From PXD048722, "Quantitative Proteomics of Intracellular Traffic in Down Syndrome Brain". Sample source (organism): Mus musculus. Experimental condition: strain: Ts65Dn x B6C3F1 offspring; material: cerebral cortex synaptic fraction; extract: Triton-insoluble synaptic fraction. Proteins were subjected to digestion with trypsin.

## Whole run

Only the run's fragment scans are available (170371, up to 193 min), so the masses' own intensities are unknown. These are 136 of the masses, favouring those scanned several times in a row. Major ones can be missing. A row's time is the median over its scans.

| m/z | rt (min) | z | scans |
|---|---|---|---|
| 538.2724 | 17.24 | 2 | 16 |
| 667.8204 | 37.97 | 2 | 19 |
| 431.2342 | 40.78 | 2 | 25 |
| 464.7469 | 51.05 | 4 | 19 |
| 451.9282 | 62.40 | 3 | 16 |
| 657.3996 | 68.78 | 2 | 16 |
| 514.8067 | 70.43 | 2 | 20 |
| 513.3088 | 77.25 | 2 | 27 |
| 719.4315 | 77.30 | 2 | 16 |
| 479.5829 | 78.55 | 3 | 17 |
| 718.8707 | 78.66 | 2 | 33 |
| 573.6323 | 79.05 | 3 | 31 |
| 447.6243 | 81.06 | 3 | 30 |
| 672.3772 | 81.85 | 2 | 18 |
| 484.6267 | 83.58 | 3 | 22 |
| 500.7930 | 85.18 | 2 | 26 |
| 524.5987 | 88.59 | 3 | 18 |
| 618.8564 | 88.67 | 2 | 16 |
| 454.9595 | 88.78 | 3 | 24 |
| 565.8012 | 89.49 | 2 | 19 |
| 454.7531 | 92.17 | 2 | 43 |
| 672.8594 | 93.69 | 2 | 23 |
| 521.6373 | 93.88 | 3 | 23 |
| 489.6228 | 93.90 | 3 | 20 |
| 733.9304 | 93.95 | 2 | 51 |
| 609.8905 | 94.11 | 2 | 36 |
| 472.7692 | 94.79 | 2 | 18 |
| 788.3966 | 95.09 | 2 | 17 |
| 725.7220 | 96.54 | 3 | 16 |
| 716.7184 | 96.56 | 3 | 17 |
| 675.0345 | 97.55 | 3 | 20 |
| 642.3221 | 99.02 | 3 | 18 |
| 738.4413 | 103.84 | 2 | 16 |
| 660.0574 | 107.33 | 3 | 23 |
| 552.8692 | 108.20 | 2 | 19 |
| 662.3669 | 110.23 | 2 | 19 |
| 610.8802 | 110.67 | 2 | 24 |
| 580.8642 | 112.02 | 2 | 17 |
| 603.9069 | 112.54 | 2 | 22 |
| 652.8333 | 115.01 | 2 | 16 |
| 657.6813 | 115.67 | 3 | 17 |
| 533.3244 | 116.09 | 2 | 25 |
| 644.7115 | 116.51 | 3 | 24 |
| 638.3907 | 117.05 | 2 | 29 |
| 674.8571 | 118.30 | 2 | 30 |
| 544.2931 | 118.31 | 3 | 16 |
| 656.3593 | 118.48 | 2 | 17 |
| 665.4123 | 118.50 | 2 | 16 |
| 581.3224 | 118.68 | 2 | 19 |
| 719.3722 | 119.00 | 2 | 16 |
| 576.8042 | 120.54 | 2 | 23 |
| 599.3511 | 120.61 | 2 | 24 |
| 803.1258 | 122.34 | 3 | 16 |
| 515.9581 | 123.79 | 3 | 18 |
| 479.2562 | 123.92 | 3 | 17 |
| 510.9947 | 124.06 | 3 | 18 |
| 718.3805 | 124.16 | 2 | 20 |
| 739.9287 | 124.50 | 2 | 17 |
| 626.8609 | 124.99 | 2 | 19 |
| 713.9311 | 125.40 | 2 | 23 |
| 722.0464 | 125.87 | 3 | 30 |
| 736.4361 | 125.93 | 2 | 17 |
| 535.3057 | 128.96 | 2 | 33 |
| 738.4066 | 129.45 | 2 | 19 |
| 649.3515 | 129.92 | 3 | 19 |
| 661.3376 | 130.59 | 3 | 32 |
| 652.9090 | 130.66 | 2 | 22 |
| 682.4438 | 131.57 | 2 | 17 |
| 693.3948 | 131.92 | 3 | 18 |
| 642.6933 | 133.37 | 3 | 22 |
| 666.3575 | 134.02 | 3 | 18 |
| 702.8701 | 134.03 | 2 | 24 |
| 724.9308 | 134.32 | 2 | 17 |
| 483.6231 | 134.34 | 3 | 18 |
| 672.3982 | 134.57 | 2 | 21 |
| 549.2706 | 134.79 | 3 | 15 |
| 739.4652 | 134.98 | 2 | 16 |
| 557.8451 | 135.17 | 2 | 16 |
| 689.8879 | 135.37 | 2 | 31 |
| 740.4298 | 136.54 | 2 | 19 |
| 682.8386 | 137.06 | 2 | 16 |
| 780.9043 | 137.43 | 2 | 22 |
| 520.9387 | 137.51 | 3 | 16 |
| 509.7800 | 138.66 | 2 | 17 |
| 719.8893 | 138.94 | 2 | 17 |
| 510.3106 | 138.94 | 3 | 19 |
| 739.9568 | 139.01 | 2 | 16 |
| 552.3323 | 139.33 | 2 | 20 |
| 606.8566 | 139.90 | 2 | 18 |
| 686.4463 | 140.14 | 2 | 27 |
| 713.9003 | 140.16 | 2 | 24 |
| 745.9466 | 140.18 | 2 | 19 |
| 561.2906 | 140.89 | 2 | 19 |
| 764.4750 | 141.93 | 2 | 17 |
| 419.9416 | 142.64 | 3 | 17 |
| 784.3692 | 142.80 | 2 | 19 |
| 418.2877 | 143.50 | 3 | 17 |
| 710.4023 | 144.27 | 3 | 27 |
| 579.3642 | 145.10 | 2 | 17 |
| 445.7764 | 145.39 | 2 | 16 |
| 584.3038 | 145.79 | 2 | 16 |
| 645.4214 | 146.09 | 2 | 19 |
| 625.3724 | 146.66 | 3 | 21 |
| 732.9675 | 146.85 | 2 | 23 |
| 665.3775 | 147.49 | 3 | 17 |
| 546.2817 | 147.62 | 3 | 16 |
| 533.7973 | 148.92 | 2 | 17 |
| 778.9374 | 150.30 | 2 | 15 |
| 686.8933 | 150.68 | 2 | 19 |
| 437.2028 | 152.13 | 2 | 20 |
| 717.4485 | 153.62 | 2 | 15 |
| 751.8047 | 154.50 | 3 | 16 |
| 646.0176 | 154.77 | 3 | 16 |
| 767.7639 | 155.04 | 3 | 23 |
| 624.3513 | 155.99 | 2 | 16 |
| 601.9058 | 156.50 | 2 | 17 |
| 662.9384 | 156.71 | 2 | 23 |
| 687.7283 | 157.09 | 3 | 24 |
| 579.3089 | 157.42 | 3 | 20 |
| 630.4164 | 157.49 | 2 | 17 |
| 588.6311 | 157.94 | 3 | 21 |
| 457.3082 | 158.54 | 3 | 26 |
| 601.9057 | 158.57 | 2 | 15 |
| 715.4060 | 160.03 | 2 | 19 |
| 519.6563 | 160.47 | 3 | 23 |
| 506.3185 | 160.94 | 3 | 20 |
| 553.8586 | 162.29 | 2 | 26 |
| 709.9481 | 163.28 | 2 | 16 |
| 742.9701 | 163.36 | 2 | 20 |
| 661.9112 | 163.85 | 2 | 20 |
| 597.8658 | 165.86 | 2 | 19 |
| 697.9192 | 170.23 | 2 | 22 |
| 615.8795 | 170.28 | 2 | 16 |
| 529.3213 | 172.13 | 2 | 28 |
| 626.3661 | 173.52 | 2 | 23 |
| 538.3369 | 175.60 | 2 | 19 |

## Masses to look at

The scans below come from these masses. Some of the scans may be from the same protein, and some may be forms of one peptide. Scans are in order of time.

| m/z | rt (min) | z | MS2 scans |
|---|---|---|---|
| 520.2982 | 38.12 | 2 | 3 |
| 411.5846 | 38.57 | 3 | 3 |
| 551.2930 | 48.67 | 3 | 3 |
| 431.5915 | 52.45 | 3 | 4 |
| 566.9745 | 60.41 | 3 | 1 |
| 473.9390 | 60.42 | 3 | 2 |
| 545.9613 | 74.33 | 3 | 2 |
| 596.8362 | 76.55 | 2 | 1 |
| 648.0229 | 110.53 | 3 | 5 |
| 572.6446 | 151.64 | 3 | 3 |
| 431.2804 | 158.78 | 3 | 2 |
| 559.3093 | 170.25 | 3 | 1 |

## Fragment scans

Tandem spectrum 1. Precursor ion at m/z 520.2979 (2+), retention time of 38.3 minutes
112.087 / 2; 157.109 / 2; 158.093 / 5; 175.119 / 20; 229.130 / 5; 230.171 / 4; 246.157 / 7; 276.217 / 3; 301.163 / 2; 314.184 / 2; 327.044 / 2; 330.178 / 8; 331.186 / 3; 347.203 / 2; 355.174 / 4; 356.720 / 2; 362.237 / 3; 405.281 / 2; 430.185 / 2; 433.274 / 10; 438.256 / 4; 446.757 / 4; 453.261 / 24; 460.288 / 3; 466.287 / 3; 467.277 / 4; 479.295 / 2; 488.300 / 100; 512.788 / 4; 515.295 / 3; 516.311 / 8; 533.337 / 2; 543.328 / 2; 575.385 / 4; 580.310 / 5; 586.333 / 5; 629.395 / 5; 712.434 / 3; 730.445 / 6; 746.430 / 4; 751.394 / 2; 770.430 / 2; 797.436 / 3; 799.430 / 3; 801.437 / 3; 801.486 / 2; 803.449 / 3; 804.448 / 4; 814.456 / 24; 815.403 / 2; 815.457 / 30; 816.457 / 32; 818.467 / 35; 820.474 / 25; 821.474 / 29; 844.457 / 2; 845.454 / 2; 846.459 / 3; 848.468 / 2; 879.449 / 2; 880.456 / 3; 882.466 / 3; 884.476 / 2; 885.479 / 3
Best match: (+304.21)-GAM(+15.99)LTAR 90%
Marked peaks: {"488.300": "prec-CH4SO 2+", "175.119": "y1", "433.274": "b2", "330.178": "y3-NH3", "516.311": "b3-CH4SO", "246.157": "y2", "730.445": "b5-CH4SO", "229.130": "y2-NH3", "158.093": "y1-NH3", "629.395": "b4-CH4SO", "580.310": "b3", "460.288": "y4", "362.237": "b1", "405.281": "a2", "801.486": "b6-CH4SO", "543.328": "y5-CH4SO", "112.087": "R-NH3 immonium", "347.203": "y3", "157.109": "y1-H2O"}

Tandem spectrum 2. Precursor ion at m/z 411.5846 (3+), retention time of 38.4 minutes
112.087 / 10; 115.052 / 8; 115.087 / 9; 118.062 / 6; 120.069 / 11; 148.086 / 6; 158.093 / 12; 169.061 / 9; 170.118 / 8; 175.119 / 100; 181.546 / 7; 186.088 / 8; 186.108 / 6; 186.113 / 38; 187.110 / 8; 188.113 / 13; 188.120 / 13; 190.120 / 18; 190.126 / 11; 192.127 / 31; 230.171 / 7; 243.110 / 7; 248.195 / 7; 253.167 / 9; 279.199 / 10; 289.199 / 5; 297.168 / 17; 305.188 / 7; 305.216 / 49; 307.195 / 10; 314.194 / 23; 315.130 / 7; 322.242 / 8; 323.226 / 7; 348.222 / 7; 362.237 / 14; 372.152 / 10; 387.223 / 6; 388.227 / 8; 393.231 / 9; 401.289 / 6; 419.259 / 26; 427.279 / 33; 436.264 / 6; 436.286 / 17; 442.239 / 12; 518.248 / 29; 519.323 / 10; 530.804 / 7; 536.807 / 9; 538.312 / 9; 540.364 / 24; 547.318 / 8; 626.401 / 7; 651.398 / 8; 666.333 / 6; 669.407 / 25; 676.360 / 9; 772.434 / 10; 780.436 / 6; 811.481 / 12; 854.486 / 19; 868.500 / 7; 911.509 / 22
Best match: (+304.21)-GGQELIRR 98%
Marked peaks: {"175.119": "y1", "305.216": "cleaved tag", "427.279": "y3-NH3", "419.259": "b2", "669.407": "y5-NH3", "540.364": "y4-NH3", "314.194": "y2-NH3", "854.486": "y7-NH3", "362.237": "b1", "158.093": "y1-NH3", "519.323": "a3", "112.087": "R-NH3 immonium", "279.199": "y4 2+", "676.360": "b4", "547.318": "b3", "315.130": "int. GQE", "436.264": "y7 2+"}

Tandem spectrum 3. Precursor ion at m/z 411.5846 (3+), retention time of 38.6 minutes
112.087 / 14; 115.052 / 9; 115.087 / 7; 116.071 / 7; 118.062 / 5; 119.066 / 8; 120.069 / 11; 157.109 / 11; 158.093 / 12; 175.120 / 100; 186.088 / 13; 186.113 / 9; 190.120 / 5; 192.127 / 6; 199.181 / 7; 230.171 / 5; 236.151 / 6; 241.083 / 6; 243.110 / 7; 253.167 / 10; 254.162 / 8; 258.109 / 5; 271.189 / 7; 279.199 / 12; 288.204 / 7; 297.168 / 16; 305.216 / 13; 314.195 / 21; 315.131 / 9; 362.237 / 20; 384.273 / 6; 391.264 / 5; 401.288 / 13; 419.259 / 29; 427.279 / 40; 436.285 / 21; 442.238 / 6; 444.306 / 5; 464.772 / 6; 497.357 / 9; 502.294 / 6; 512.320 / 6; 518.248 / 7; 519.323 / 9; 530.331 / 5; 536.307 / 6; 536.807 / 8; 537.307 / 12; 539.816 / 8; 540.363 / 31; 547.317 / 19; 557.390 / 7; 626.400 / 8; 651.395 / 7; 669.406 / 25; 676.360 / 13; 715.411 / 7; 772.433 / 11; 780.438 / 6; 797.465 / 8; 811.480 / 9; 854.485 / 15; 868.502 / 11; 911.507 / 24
The same precursor as scan 2 and at about the same time. Recurring here: that scan's b1, b2, b3, b4, y1 and y4 2+.
Best match: (+304.21)-GGQELIRR 99%
Marked peaks: {"175.120": "y1", "427.279": "y3-NH3", "540.363": "y4-NH3", "419.259": "b2", "669.406": "y5-NH3", "314.195": "y2-NH3", "362.237": "b1", "547.317": "b3", "854.485": "y7-NH3", "112.087": "R-NH3 immonium", "305.216": "cleaved tag", "676.360": "b4", "186.088": "int. GQ", "279.199": "y4 2+", "158.093": "y1-NH3", "157.109": "y1-H2O", "519.323": "a3", "315.131": "int. GQE", "797.465": "y6-NH3", "557.390": "y4", "512.320": "int. ELIR", "444.306": "y3", "258.109": "int. QE", "391.264": "a2"}

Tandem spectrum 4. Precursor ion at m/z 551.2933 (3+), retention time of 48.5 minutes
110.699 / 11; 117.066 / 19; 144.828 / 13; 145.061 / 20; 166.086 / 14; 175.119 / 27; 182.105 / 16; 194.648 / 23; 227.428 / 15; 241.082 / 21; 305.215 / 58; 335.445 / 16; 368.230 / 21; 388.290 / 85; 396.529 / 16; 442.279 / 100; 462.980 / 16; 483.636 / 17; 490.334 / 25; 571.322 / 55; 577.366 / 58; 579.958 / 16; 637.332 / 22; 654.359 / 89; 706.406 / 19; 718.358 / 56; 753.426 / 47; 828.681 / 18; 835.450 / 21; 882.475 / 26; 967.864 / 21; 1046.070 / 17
Best match: SGK(+304.21)EEVM(+15.99)EGPLR 99%
Marked peaks: {"442.279": "y4", "654.359": "y6-CH4SO", "305.215": "cleaved tag", "577.366": "b3", "718.358": "y6", "571.322": "y5", "753.426": "y7-CH4SO", "175.119": "y1", "882.475": "y8-CH4SO", "368.230": "y3-NH3", "835.450": "b5", "145.061": "b2", "117.066": "a2", "706.406": "b4"}

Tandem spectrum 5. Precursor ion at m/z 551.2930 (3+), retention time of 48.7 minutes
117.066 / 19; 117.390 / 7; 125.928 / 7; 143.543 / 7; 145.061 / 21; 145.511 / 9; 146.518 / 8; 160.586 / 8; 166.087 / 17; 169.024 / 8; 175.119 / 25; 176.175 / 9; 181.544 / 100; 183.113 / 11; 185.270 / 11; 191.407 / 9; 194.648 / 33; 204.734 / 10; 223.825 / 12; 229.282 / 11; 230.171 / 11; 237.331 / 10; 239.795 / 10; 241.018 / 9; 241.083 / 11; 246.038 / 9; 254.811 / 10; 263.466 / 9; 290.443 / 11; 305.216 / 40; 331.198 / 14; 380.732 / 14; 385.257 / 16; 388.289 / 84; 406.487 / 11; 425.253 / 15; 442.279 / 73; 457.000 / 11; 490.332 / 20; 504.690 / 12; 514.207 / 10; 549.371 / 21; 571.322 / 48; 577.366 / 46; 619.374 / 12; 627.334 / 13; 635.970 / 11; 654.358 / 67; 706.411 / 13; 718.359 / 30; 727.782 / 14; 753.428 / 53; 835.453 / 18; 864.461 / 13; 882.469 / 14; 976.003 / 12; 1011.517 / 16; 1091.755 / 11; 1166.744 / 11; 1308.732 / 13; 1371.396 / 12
The same precursor as scan 4 and at about the same time. The peaks in common include that scan's b2, b3, b4, b5, y1, y4, y5 and y6.
Best match: SGK(+304.21)EEVM(+15.99)EGPLR 99%
Marked peaks: {"442.279": "y4", "654.358": "y6-CH4SO", "753.428": "y7-CH4SO", "571.322": "y5", "577.366": "b3", "305.216": "cleaved tag", "718.359": "y6", "175.119": "y1", "145.061": "b2", "549.371": "a3", "117.066": "a2", "835.453": "b5", "1011.517": "y9-CH4SO", "385.257": "y3", "425.253": "y4-NH3", "882.469": "y8-CH4SO", "706.411": "b4", "619.374": "int. GK(+304.21)E"}

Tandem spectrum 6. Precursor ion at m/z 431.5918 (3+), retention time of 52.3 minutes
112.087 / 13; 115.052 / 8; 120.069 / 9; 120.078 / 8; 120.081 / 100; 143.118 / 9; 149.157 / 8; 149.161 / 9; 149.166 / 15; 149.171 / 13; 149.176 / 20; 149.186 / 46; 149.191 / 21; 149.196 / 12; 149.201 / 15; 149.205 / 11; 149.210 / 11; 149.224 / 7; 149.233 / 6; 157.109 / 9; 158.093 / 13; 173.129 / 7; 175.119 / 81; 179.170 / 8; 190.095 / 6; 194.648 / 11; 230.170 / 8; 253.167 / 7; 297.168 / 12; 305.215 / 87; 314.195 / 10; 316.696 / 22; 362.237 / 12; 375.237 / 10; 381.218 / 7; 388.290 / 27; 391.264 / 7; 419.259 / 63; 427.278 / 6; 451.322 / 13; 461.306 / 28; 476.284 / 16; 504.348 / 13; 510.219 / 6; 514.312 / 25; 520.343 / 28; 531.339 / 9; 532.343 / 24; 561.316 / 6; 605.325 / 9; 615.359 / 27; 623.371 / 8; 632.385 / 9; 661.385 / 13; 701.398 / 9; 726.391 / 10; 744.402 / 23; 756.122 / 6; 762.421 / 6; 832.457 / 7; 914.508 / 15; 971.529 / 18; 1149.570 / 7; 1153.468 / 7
Best match: (+304.21)-GGLETSLRR 99%
Marked peaks: {"305.215": "cleaved tag", "175.119": "y1", "419.259": "b2", "615.359": "y5-NH3", "514.312": "y4-NH3", "532.343": "b3", "744.402": "y6-NH3", "316.696": "y5 2+", "914.508": "y8-NH3", "158.093": "y1-NH3", "112.087": "R-NH3 immonium", "661.385": "b4", "504.348": "a3", "362.237": "b1", "314.195": "y2-NH3", "531.339": "y4", "632.385": "y5", "157.109": "y1-H2O", "391.264": "a2", "381.218": "y6 2+", "427.278": "y3-NH3"}

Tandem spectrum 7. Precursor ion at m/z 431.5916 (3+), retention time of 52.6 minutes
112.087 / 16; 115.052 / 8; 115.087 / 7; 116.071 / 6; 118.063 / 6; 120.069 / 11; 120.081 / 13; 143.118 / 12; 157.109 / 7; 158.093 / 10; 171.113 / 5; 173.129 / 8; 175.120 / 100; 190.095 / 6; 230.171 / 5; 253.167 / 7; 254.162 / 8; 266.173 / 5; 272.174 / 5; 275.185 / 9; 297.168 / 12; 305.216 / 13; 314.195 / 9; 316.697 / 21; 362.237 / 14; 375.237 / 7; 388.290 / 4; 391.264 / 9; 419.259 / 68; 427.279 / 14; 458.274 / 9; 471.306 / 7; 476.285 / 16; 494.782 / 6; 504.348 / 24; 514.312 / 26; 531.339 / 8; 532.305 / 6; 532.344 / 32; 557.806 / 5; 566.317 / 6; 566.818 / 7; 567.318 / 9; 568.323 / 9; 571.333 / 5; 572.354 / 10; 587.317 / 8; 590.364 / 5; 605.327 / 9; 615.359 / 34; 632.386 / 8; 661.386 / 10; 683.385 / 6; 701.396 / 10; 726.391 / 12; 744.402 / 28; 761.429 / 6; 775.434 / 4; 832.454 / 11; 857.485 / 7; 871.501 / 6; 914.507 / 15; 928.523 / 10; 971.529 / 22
Same precursor as scan 6 and at about the same time. The peaks in common include scan 6's b1, b2, b3, b4, y1, y4, y5 and y5 2+.
Best match: (+304.21)-GGLETSLRR 99%
Marked peaks: {"175.120": "y1", "419.259": "b2", "615.359": "y5-NH3", "532.344": "b3", "744.402": "y6-NH3", "514.312": "y4-NH3", "504.348": "a3", "316.697": "y5 2+", "112.087": "R-NH3 immonium", "914.507": "y8-NH3", "362.237": "b1", "427.279": "y3-NH3", "305.216": "cleaved tag", "143.118": "int. GL-CO", "661.386": "b4", "158.093": "y1-NH3", "391.264": "a2", "458.274": "int. TSLR", "314.195": "y2-NH3", "632.386": "y5", "531.339": "y4", "857.485": "y7-NH3", "157.109": "y1-H2O", "761.429": "y6", "266.173": "y4 2+", "171.113": "int. GL"}

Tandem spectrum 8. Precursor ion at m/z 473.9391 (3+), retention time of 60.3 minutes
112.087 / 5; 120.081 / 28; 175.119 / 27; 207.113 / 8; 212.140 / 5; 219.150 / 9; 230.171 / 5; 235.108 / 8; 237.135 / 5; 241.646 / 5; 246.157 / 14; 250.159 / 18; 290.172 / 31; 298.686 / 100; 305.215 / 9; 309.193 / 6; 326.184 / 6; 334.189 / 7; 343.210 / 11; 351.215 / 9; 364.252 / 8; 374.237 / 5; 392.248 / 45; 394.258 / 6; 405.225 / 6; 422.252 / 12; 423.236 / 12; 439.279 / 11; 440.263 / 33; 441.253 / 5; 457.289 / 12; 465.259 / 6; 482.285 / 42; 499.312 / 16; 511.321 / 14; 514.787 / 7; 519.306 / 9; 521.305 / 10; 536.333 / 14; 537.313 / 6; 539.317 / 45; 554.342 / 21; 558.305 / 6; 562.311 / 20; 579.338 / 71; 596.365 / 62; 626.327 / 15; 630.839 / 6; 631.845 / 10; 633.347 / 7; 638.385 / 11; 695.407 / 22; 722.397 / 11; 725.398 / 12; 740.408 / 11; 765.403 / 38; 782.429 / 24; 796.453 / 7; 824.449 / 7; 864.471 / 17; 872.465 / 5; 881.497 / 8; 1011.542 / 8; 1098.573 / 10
Best match: (+304.21)-SFVGEPPRAR 99%
Marked peaks: {"298.686": "y5 2+", "579.338": "y5-NH3", "596.365": "y5", "539.317": "b2", "392.248": "b1", "482.285": "y4-NH3", "765.403": "y7-NH3", "290.172": "y5-NH3 2+", "120.081": "F immonium", "175.119": "y1", "782.429": "y7", "695.407": "b4", "250.159": "y4 2+", "864.471": "y8-NH3", "499.312": "y4", "246.157": "y2", "511.321": "a2", "422.252": "int. PPRA", "638.385": "b3", "521.305": "b2-H2O", "305.215": "cleaved tag", "351.215": "int. PPR", "1011.542": "y9-NH3", "881.497": "y8", "364.252": "a1", "824.449": "b5", "796.453": "a5", "514.787": "y9 2+", "241.646": "y4-NH3 2+", "112.087": "R-NH3 immonium", "441.253": "y8 2+"}

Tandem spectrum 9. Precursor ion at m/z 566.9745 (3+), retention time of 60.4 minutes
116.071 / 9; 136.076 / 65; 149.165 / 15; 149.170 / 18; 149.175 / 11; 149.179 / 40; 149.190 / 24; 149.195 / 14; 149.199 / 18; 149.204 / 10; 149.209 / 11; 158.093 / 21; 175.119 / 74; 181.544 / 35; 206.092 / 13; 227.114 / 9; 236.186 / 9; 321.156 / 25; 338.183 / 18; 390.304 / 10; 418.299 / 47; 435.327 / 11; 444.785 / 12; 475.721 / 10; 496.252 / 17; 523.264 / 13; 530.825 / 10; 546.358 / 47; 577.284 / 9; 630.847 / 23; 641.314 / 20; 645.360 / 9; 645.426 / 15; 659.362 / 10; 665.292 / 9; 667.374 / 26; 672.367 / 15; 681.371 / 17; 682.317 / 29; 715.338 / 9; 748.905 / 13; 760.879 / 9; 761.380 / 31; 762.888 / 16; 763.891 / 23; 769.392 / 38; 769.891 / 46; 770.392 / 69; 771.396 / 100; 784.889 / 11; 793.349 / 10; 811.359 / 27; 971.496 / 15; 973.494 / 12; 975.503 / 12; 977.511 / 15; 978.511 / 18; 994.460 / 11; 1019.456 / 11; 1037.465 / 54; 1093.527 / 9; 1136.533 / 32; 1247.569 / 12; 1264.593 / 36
Best match: (+304.21)-LQVSREDAGTYR 99%
Marked peaks: {"175.119": "y1", "136.076": "Y immonium", "1037.465": "y9-NH3", "418.299": "b1", "546.358": "b2", "1264.593": "y11-NH3", "1136.533": "y10-NH3", "682.317": "y6", "811.359": "y7", "321.156": "y2-NH3", "630.847": "b9 2+", "158.093": "y1-NH3", "641.314": "y11 2+", "338.183": "y2", "496.252": "y4", "681.371": "b10 2+", "645.426": "b3", "672.367": "b10-H2O 2+", "444.785": "b5 2+", "475.721": "y8-NH3 2+", "793.349": "y7-H2O", "390.304": "a1", "665.292": "y6-NH3", "577.284": "y10 2+"}

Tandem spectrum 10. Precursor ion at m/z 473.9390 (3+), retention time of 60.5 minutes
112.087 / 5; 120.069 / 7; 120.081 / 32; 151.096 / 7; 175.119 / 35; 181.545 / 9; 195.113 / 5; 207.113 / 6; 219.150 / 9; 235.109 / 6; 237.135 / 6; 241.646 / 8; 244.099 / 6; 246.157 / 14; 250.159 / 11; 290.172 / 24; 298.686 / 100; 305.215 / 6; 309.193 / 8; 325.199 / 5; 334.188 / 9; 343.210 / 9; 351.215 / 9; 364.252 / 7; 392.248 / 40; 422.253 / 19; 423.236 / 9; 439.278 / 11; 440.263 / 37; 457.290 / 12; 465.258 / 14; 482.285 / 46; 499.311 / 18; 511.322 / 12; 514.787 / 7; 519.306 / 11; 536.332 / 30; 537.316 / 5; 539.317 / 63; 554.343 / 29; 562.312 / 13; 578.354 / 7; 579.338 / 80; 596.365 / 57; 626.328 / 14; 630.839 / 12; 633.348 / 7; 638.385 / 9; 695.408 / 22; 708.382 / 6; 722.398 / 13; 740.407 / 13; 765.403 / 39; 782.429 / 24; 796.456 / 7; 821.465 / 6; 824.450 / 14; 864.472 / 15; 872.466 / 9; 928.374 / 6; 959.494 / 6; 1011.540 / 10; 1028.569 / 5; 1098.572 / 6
Same precursor as scan 8 and at about the same time. Shared peaks include scan 8's y1, y2, y4, y4 2+, y5, y5 2+, y7 and y9 2+.
Best match: (+304.21)-SFVGEPPRAR 99%
Marked peaks: {"298.686": "y5 2+", "579.338": "y5-NH3", "539.317": "b2", "596.365": "y5", "482.285": "y4-NH3", "392.248": "b1", "765.403": "y7-NH3", "175.119": "y1", "120.081": "F immonium", "782.429": "y7", "290.172": "y5-NH3 2+", "695.408": "b4", "422.253": "int. PPRA", "499.311": "y4", "864.472": "y8-NH3", "246.157": "y2", "824.450": "b5", "511.322": "a2", "250.159": "y4 2+", "1011.540": "y9-NH3", "638.385": "b3", "351.215": "int. PPR", "241.646": "y4-NH3 2+", "364.252": "a1", "796.456": "a5", "514.787": "y9 2+", "305.215": "cleaved tag", "708.382": "y6-NH3", "325.199": "int. PRA", "112.087": "R-NH3 immonium", "1028.569": "y9", "195.113": "int. PP"}

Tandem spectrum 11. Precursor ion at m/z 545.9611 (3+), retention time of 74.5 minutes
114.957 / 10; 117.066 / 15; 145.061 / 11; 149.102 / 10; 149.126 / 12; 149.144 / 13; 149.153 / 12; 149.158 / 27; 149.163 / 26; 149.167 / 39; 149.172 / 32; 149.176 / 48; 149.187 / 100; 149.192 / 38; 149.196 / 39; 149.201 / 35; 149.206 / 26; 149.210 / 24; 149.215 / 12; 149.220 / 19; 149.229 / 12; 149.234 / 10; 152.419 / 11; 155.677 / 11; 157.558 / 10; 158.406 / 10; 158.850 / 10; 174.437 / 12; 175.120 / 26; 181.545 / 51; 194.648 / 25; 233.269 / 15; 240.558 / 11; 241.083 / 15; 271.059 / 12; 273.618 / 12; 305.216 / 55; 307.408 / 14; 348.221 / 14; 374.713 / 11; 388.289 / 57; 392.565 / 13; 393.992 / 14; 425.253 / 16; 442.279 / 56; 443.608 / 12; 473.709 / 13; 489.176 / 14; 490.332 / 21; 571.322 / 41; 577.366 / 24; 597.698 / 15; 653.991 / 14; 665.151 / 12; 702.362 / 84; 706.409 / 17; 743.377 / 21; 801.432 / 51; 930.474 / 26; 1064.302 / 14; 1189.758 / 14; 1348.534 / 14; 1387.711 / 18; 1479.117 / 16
Compared with scan 5, this peptide measures about 16.00 Da lighter. Recurring here: that scan's b2, b3, b4, y1, y4 and y5. Moved by the same mass: scan 5's y6 to 702.362.
Best match: SGK(+304.21)EEVMEGPLR 99%
Marked peaks: {"702.362": "y6", "442.279": "y4", "305.216": "cleaved tag", "801.432": "y7", "571.322": "y5", "175.120": "y1", "930.474": "y8", "577.366": "b3", "706.409": "b4", "425.253": "y4-NH3", "117.066": "a2", "145.061": "b2"}

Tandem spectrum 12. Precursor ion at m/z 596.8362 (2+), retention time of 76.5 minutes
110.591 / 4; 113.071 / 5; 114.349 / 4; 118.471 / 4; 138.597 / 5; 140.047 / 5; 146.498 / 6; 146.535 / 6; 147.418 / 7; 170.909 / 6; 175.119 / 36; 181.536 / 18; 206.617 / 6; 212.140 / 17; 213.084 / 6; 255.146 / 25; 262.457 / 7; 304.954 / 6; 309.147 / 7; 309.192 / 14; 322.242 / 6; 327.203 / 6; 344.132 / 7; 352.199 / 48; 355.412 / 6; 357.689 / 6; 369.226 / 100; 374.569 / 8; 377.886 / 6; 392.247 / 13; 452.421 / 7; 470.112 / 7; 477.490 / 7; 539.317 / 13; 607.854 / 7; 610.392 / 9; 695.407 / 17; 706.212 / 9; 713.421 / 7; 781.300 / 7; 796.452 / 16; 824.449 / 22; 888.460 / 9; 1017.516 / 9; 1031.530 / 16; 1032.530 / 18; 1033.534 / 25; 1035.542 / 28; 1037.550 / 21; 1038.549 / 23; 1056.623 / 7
Compared with scan 10, the neutral mass is about 227.14 Da lighter. Recurring here: that scan's b1, b2, b4, b5 and y1. Moved by the same mass: scan 10's y5 to 369.226 (y3 here).
Best match: (+304.21)-SFVGEPPR 55%
Marked peaks: {"369.226": "y3", "352.199": "y3-NH3", "175.119": "y1", "255.146": "y2-NH3", "824.449": "b5", "695.407": "b4", "796.452": "a5", "539.317": "b2", "392.247": "b1", "610.392": "a3"}

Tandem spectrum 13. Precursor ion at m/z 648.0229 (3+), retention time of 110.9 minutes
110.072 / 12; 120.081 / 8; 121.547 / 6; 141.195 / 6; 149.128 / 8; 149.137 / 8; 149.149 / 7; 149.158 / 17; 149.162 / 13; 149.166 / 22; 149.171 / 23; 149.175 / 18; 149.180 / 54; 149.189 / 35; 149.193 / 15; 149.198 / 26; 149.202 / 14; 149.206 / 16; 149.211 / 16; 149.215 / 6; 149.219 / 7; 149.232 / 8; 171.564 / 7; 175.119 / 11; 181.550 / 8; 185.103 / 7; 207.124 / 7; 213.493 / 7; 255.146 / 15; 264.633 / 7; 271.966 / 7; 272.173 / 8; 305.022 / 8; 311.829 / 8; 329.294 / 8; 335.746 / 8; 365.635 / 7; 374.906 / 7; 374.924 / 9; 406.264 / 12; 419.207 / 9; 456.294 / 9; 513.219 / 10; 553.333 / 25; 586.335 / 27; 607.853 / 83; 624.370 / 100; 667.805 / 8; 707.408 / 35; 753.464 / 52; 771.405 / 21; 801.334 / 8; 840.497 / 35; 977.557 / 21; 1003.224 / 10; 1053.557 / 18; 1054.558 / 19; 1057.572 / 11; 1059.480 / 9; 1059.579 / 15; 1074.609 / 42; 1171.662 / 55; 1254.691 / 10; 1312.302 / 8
Best match: (+304.21)-TFAM(+15.99)PPHSPSLIAPR 99%
Marked peaks: {"624.370": "b3", "1171.662": "y11", "753.464": "y7", "1074.609": "y10", "707.408": "b4-CH4SO", "840.497": "y8", "586.335": "y11 2+", "553.333": "b2", "977.557": "y9", "771.405": "b4", "255.146": "y2-NH3", "406.264": "b1", "110.072": "H immonium", "175.119": "y1", "456.294": "y4", "419.207": "int. PPHS", "272.173": "y2", "120.081": "F immonium"}

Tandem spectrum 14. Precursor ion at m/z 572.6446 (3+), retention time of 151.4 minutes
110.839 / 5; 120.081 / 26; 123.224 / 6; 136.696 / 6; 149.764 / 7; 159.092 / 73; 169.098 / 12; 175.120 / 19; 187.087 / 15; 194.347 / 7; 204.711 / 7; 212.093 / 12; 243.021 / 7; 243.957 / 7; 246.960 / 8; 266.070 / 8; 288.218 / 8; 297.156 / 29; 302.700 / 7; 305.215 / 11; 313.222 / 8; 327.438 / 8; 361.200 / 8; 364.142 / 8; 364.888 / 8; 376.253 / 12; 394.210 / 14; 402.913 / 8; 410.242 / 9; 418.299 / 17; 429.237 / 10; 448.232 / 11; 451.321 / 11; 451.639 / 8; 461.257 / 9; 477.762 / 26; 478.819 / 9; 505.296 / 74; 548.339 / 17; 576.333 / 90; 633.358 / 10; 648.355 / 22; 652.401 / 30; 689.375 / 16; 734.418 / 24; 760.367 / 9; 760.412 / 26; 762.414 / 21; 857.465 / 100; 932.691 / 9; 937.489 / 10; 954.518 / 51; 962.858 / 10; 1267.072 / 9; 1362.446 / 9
Best match: (+304.21)-AEAWPPAQISWR 99%
Marked peaks: {"857.465": "y7", "576.333": "b3", "505.296": "b2", "159.092": "W immonium", "954.518": "y8", "297.156": "int. PAQ", "760.412": "y6", "477.762": "y8 2+", "734.418": "a4", "762.414": "b4", "175.120": "y1", "548.339": "a3", "689.375": "y5", "394.210": "int. PPAQ", "376.253": "b1", "169.098": "int. PA", "305.215": "cleaved tag", "448.232": "y3", "429.237": "y7 2+", "937.489": "y8-NH3", "410.242": "int. PAQI", "361.200": "y2"}

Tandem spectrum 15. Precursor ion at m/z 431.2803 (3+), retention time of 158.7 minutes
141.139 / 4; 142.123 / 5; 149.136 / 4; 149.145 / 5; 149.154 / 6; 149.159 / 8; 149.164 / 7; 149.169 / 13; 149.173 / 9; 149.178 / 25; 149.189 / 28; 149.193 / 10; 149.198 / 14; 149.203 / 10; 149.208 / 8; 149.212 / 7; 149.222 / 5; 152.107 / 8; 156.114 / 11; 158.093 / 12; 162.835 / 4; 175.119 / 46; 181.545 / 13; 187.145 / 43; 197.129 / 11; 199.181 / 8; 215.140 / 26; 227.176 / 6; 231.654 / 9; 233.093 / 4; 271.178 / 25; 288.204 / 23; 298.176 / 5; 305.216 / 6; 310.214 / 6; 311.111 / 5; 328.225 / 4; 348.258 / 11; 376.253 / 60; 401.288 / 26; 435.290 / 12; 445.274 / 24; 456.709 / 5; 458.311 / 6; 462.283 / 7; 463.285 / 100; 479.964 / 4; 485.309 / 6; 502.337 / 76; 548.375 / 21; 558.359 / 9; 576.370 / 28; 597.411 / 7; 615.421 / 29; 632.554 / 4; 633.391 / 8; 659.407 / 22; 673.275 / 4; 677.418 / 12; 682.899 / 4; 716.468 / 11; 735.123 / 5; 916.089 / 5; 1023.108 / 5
Best match: (+304.21)-ASLTLTLLR 99%
Marked peaks: {"463.285": "b2", "502.337": "y4", "376.253": "b1", "175.119": "y1", "187.145": "int. LT-CO", "615.421": "y5", "576.370": "b3", "215.140": "int. LT", "401.288": "y3", "271.178": "y2-NH3", "445.274": "b2-H2O", "288.204": "y2", "659.407": "b4-H2O", "548.375": "a3", "158.093": "y1-NH3", "677.418": "b4", "435.290": "a2", "348.258": "a1", "716.468": "y6", "197.129": "int. LT-H2O", "558.359": "b3-H2O", "199.181": "int. LL-CO", "597.411": "y5-H2O", "485.309": "y4-NH3", "305.216": "cleaved tag", "310.214": "int. LTL-H2O", "227.176": "int. LL", "328.225": "int. LTL"}

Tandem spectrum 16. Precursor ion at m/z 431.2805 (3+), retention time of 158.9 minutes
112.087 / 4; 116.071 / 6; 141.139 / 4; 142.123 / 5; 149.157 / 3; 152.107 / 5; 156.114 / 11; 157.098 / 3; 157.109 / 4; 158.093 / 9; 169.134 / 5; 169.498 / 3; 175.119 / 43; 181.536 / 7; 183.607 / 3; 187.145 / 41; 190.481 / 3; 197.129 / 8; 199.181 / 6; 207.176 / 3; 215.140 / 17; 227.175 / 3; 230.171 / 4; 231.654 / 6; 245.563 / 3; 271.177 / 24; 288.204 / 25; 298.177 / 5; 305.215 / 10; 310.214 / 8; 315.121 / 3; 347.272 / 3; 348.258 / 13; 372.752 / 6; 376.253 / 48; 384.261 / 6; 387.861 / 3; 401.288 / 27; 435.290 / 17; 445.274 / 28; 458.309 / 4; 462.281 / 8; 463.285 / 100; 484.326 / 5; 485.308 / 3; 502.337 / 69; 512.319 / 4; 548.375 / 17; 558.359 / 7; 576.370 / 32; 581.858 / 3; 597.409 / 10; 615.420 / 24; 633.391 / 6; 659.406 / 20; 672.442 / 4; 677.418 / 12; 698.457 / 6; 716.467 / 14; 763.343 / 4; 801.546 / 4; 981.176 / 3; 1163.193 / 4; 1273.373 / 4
The same precursor as scan 15 and at about the same time. Shared peaks include scan 15's b3, b4, y1, y2, y3, y4, y5 and y6.
Best match: (+304.21)-ASLTLTLLR 99%
Marked peaks: {"463.285": "b2", "502.337": "y4", "376.253": "b1", "175.119": "y1", "187.145": "int. LT-CO", "576.370": "b3", "445.274": "b2-H2O", "401.288": "y3", "288.204": "y2", "615.420": "y5", "271.177": "y2-NH3", "659.406": "b4-H2O", "435.290": "a2", "215.140": "int. LT", "548.375": "a3", "716.467": "y6", "348.258": "a1", "677.418": "b4", "305.215": "cleaved tag", "597.409": "y5-H2O", "158.093": "y1-NH3", "197.129": "int. LT-H2O", "558.359": "b3-H2O", "698.457": "y6-H2O", "384.261": "y3-NH3", "199.181": "int. LL-CO", "484.326": "y4-H2O", "112.087": "R-NH3 immonium", "157.109": "y1-H2O", "227.175": "int. LL", "485.308": "y4-NH3"}

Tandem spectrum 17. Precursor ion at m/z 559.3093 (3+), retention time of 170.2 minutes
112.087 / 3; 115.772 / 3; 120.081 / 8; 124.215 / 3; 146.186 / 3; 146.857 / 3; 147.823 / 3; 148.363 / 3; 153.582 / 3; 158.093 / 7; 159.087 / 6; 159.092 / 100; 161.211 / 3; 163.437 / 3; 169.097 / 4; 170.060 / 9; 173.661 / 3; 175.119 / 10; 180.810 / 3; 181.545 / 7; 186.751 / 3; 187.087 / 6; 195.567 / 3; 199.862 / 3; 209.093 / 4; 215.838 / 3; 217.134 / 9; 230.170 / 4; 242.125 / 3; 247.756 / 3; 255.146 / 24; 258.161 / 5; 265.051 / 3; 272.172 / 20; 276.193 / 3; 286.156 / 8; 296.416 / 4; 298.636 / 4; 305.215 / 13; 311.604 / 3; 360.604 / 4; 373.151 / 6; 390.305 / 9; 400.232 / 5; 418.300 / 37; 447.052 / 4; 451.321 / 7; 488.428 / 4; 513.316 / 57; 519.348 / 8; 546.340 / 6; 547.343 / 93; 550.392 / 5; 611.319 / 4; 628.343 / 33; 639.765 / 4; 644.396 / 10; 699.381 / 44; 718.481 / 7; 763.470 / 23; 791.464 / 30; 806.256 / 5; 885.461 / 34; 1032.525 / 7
Best match: (+304.21)-LEPFWADLQPR 99%
Marked peaks: {"159.092": "W immonium", "547.343": "b2", "513.316": "y4", "699.381": "y6", "418.300": "b1", "885.461": "y7", "628.343": "y5", "791.464": "b4", "255.146": "y2-NH3", "763.470": "a4", "272.172": "y2", "305.215": "cleaved tag", "644.396": "b3", "175.119": "y1", "390.305": "a1", "519.348": "a2", "120.081": "F immonium", "158.093": "y1-NH3", "1032.525": "y8", "373.151": "int. WAD", "400.232": "y3", "611.319": "y5-NH3", "112.087": "R-NH3 immonium"}

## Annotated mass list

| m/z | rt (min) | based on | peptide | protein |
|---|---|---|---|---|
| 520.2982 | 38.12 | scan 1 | (+304.21)-GAM(+15.99)LTAR | Icam5 |
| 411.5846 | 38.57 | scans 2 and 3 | (+304.21)-GGQELIRR | Icam5 |
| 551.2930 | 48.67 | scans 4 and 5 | SGK(+304.21)EEVM(+15.99)EGPLR | Icam5 |
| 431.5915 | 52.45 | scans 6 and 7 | (+304.21)-GGLETSLRR | Icam5 (or a close relative) |
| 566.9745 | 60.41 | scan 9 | (+304.21)-LQVSREDAGTYR | Icam5 |
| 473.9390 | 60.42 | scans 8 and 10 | (+304.21)-SFVGEPPRAR | Icam5 |
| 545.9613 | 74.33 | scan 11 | SGK(+304.21)EEVMEGPLR | Icam5 |
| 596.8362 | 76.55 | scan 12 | (+304.21)-SFVGEPPR (uncertain) | Icam5, if the peptide is right |
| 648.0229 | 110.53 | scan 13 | (+304.21)-TFAM(+15.99)PPHSPSLIAPR | Icam5 |
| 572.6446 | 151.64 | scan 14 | (+304.21)-AEAWPPAQISWR | Icam5 |
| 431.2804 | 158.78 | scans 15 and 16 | (+304.21)-ASLTLTLLR | Icam5 |
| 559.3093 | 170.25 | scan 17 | (+304.21)-LEPFWADLQPR | Icam5 |

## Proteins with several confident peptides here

- Scans 1, 2, 3, 4, 5, 6, 7, 8, 9, 10, 11, 13, 14, 15, 16 and 17: 10 peptides of Intercellular adhesion molecule 5 (Icam5, Q60625). These scans cover residues 31-41, 65-73, 151-184, 223-237, 529-540, 712-723 and 769-780 of its 917 residues. 1 of the peptides could also come from a close relative. Scan 12 may belong here too.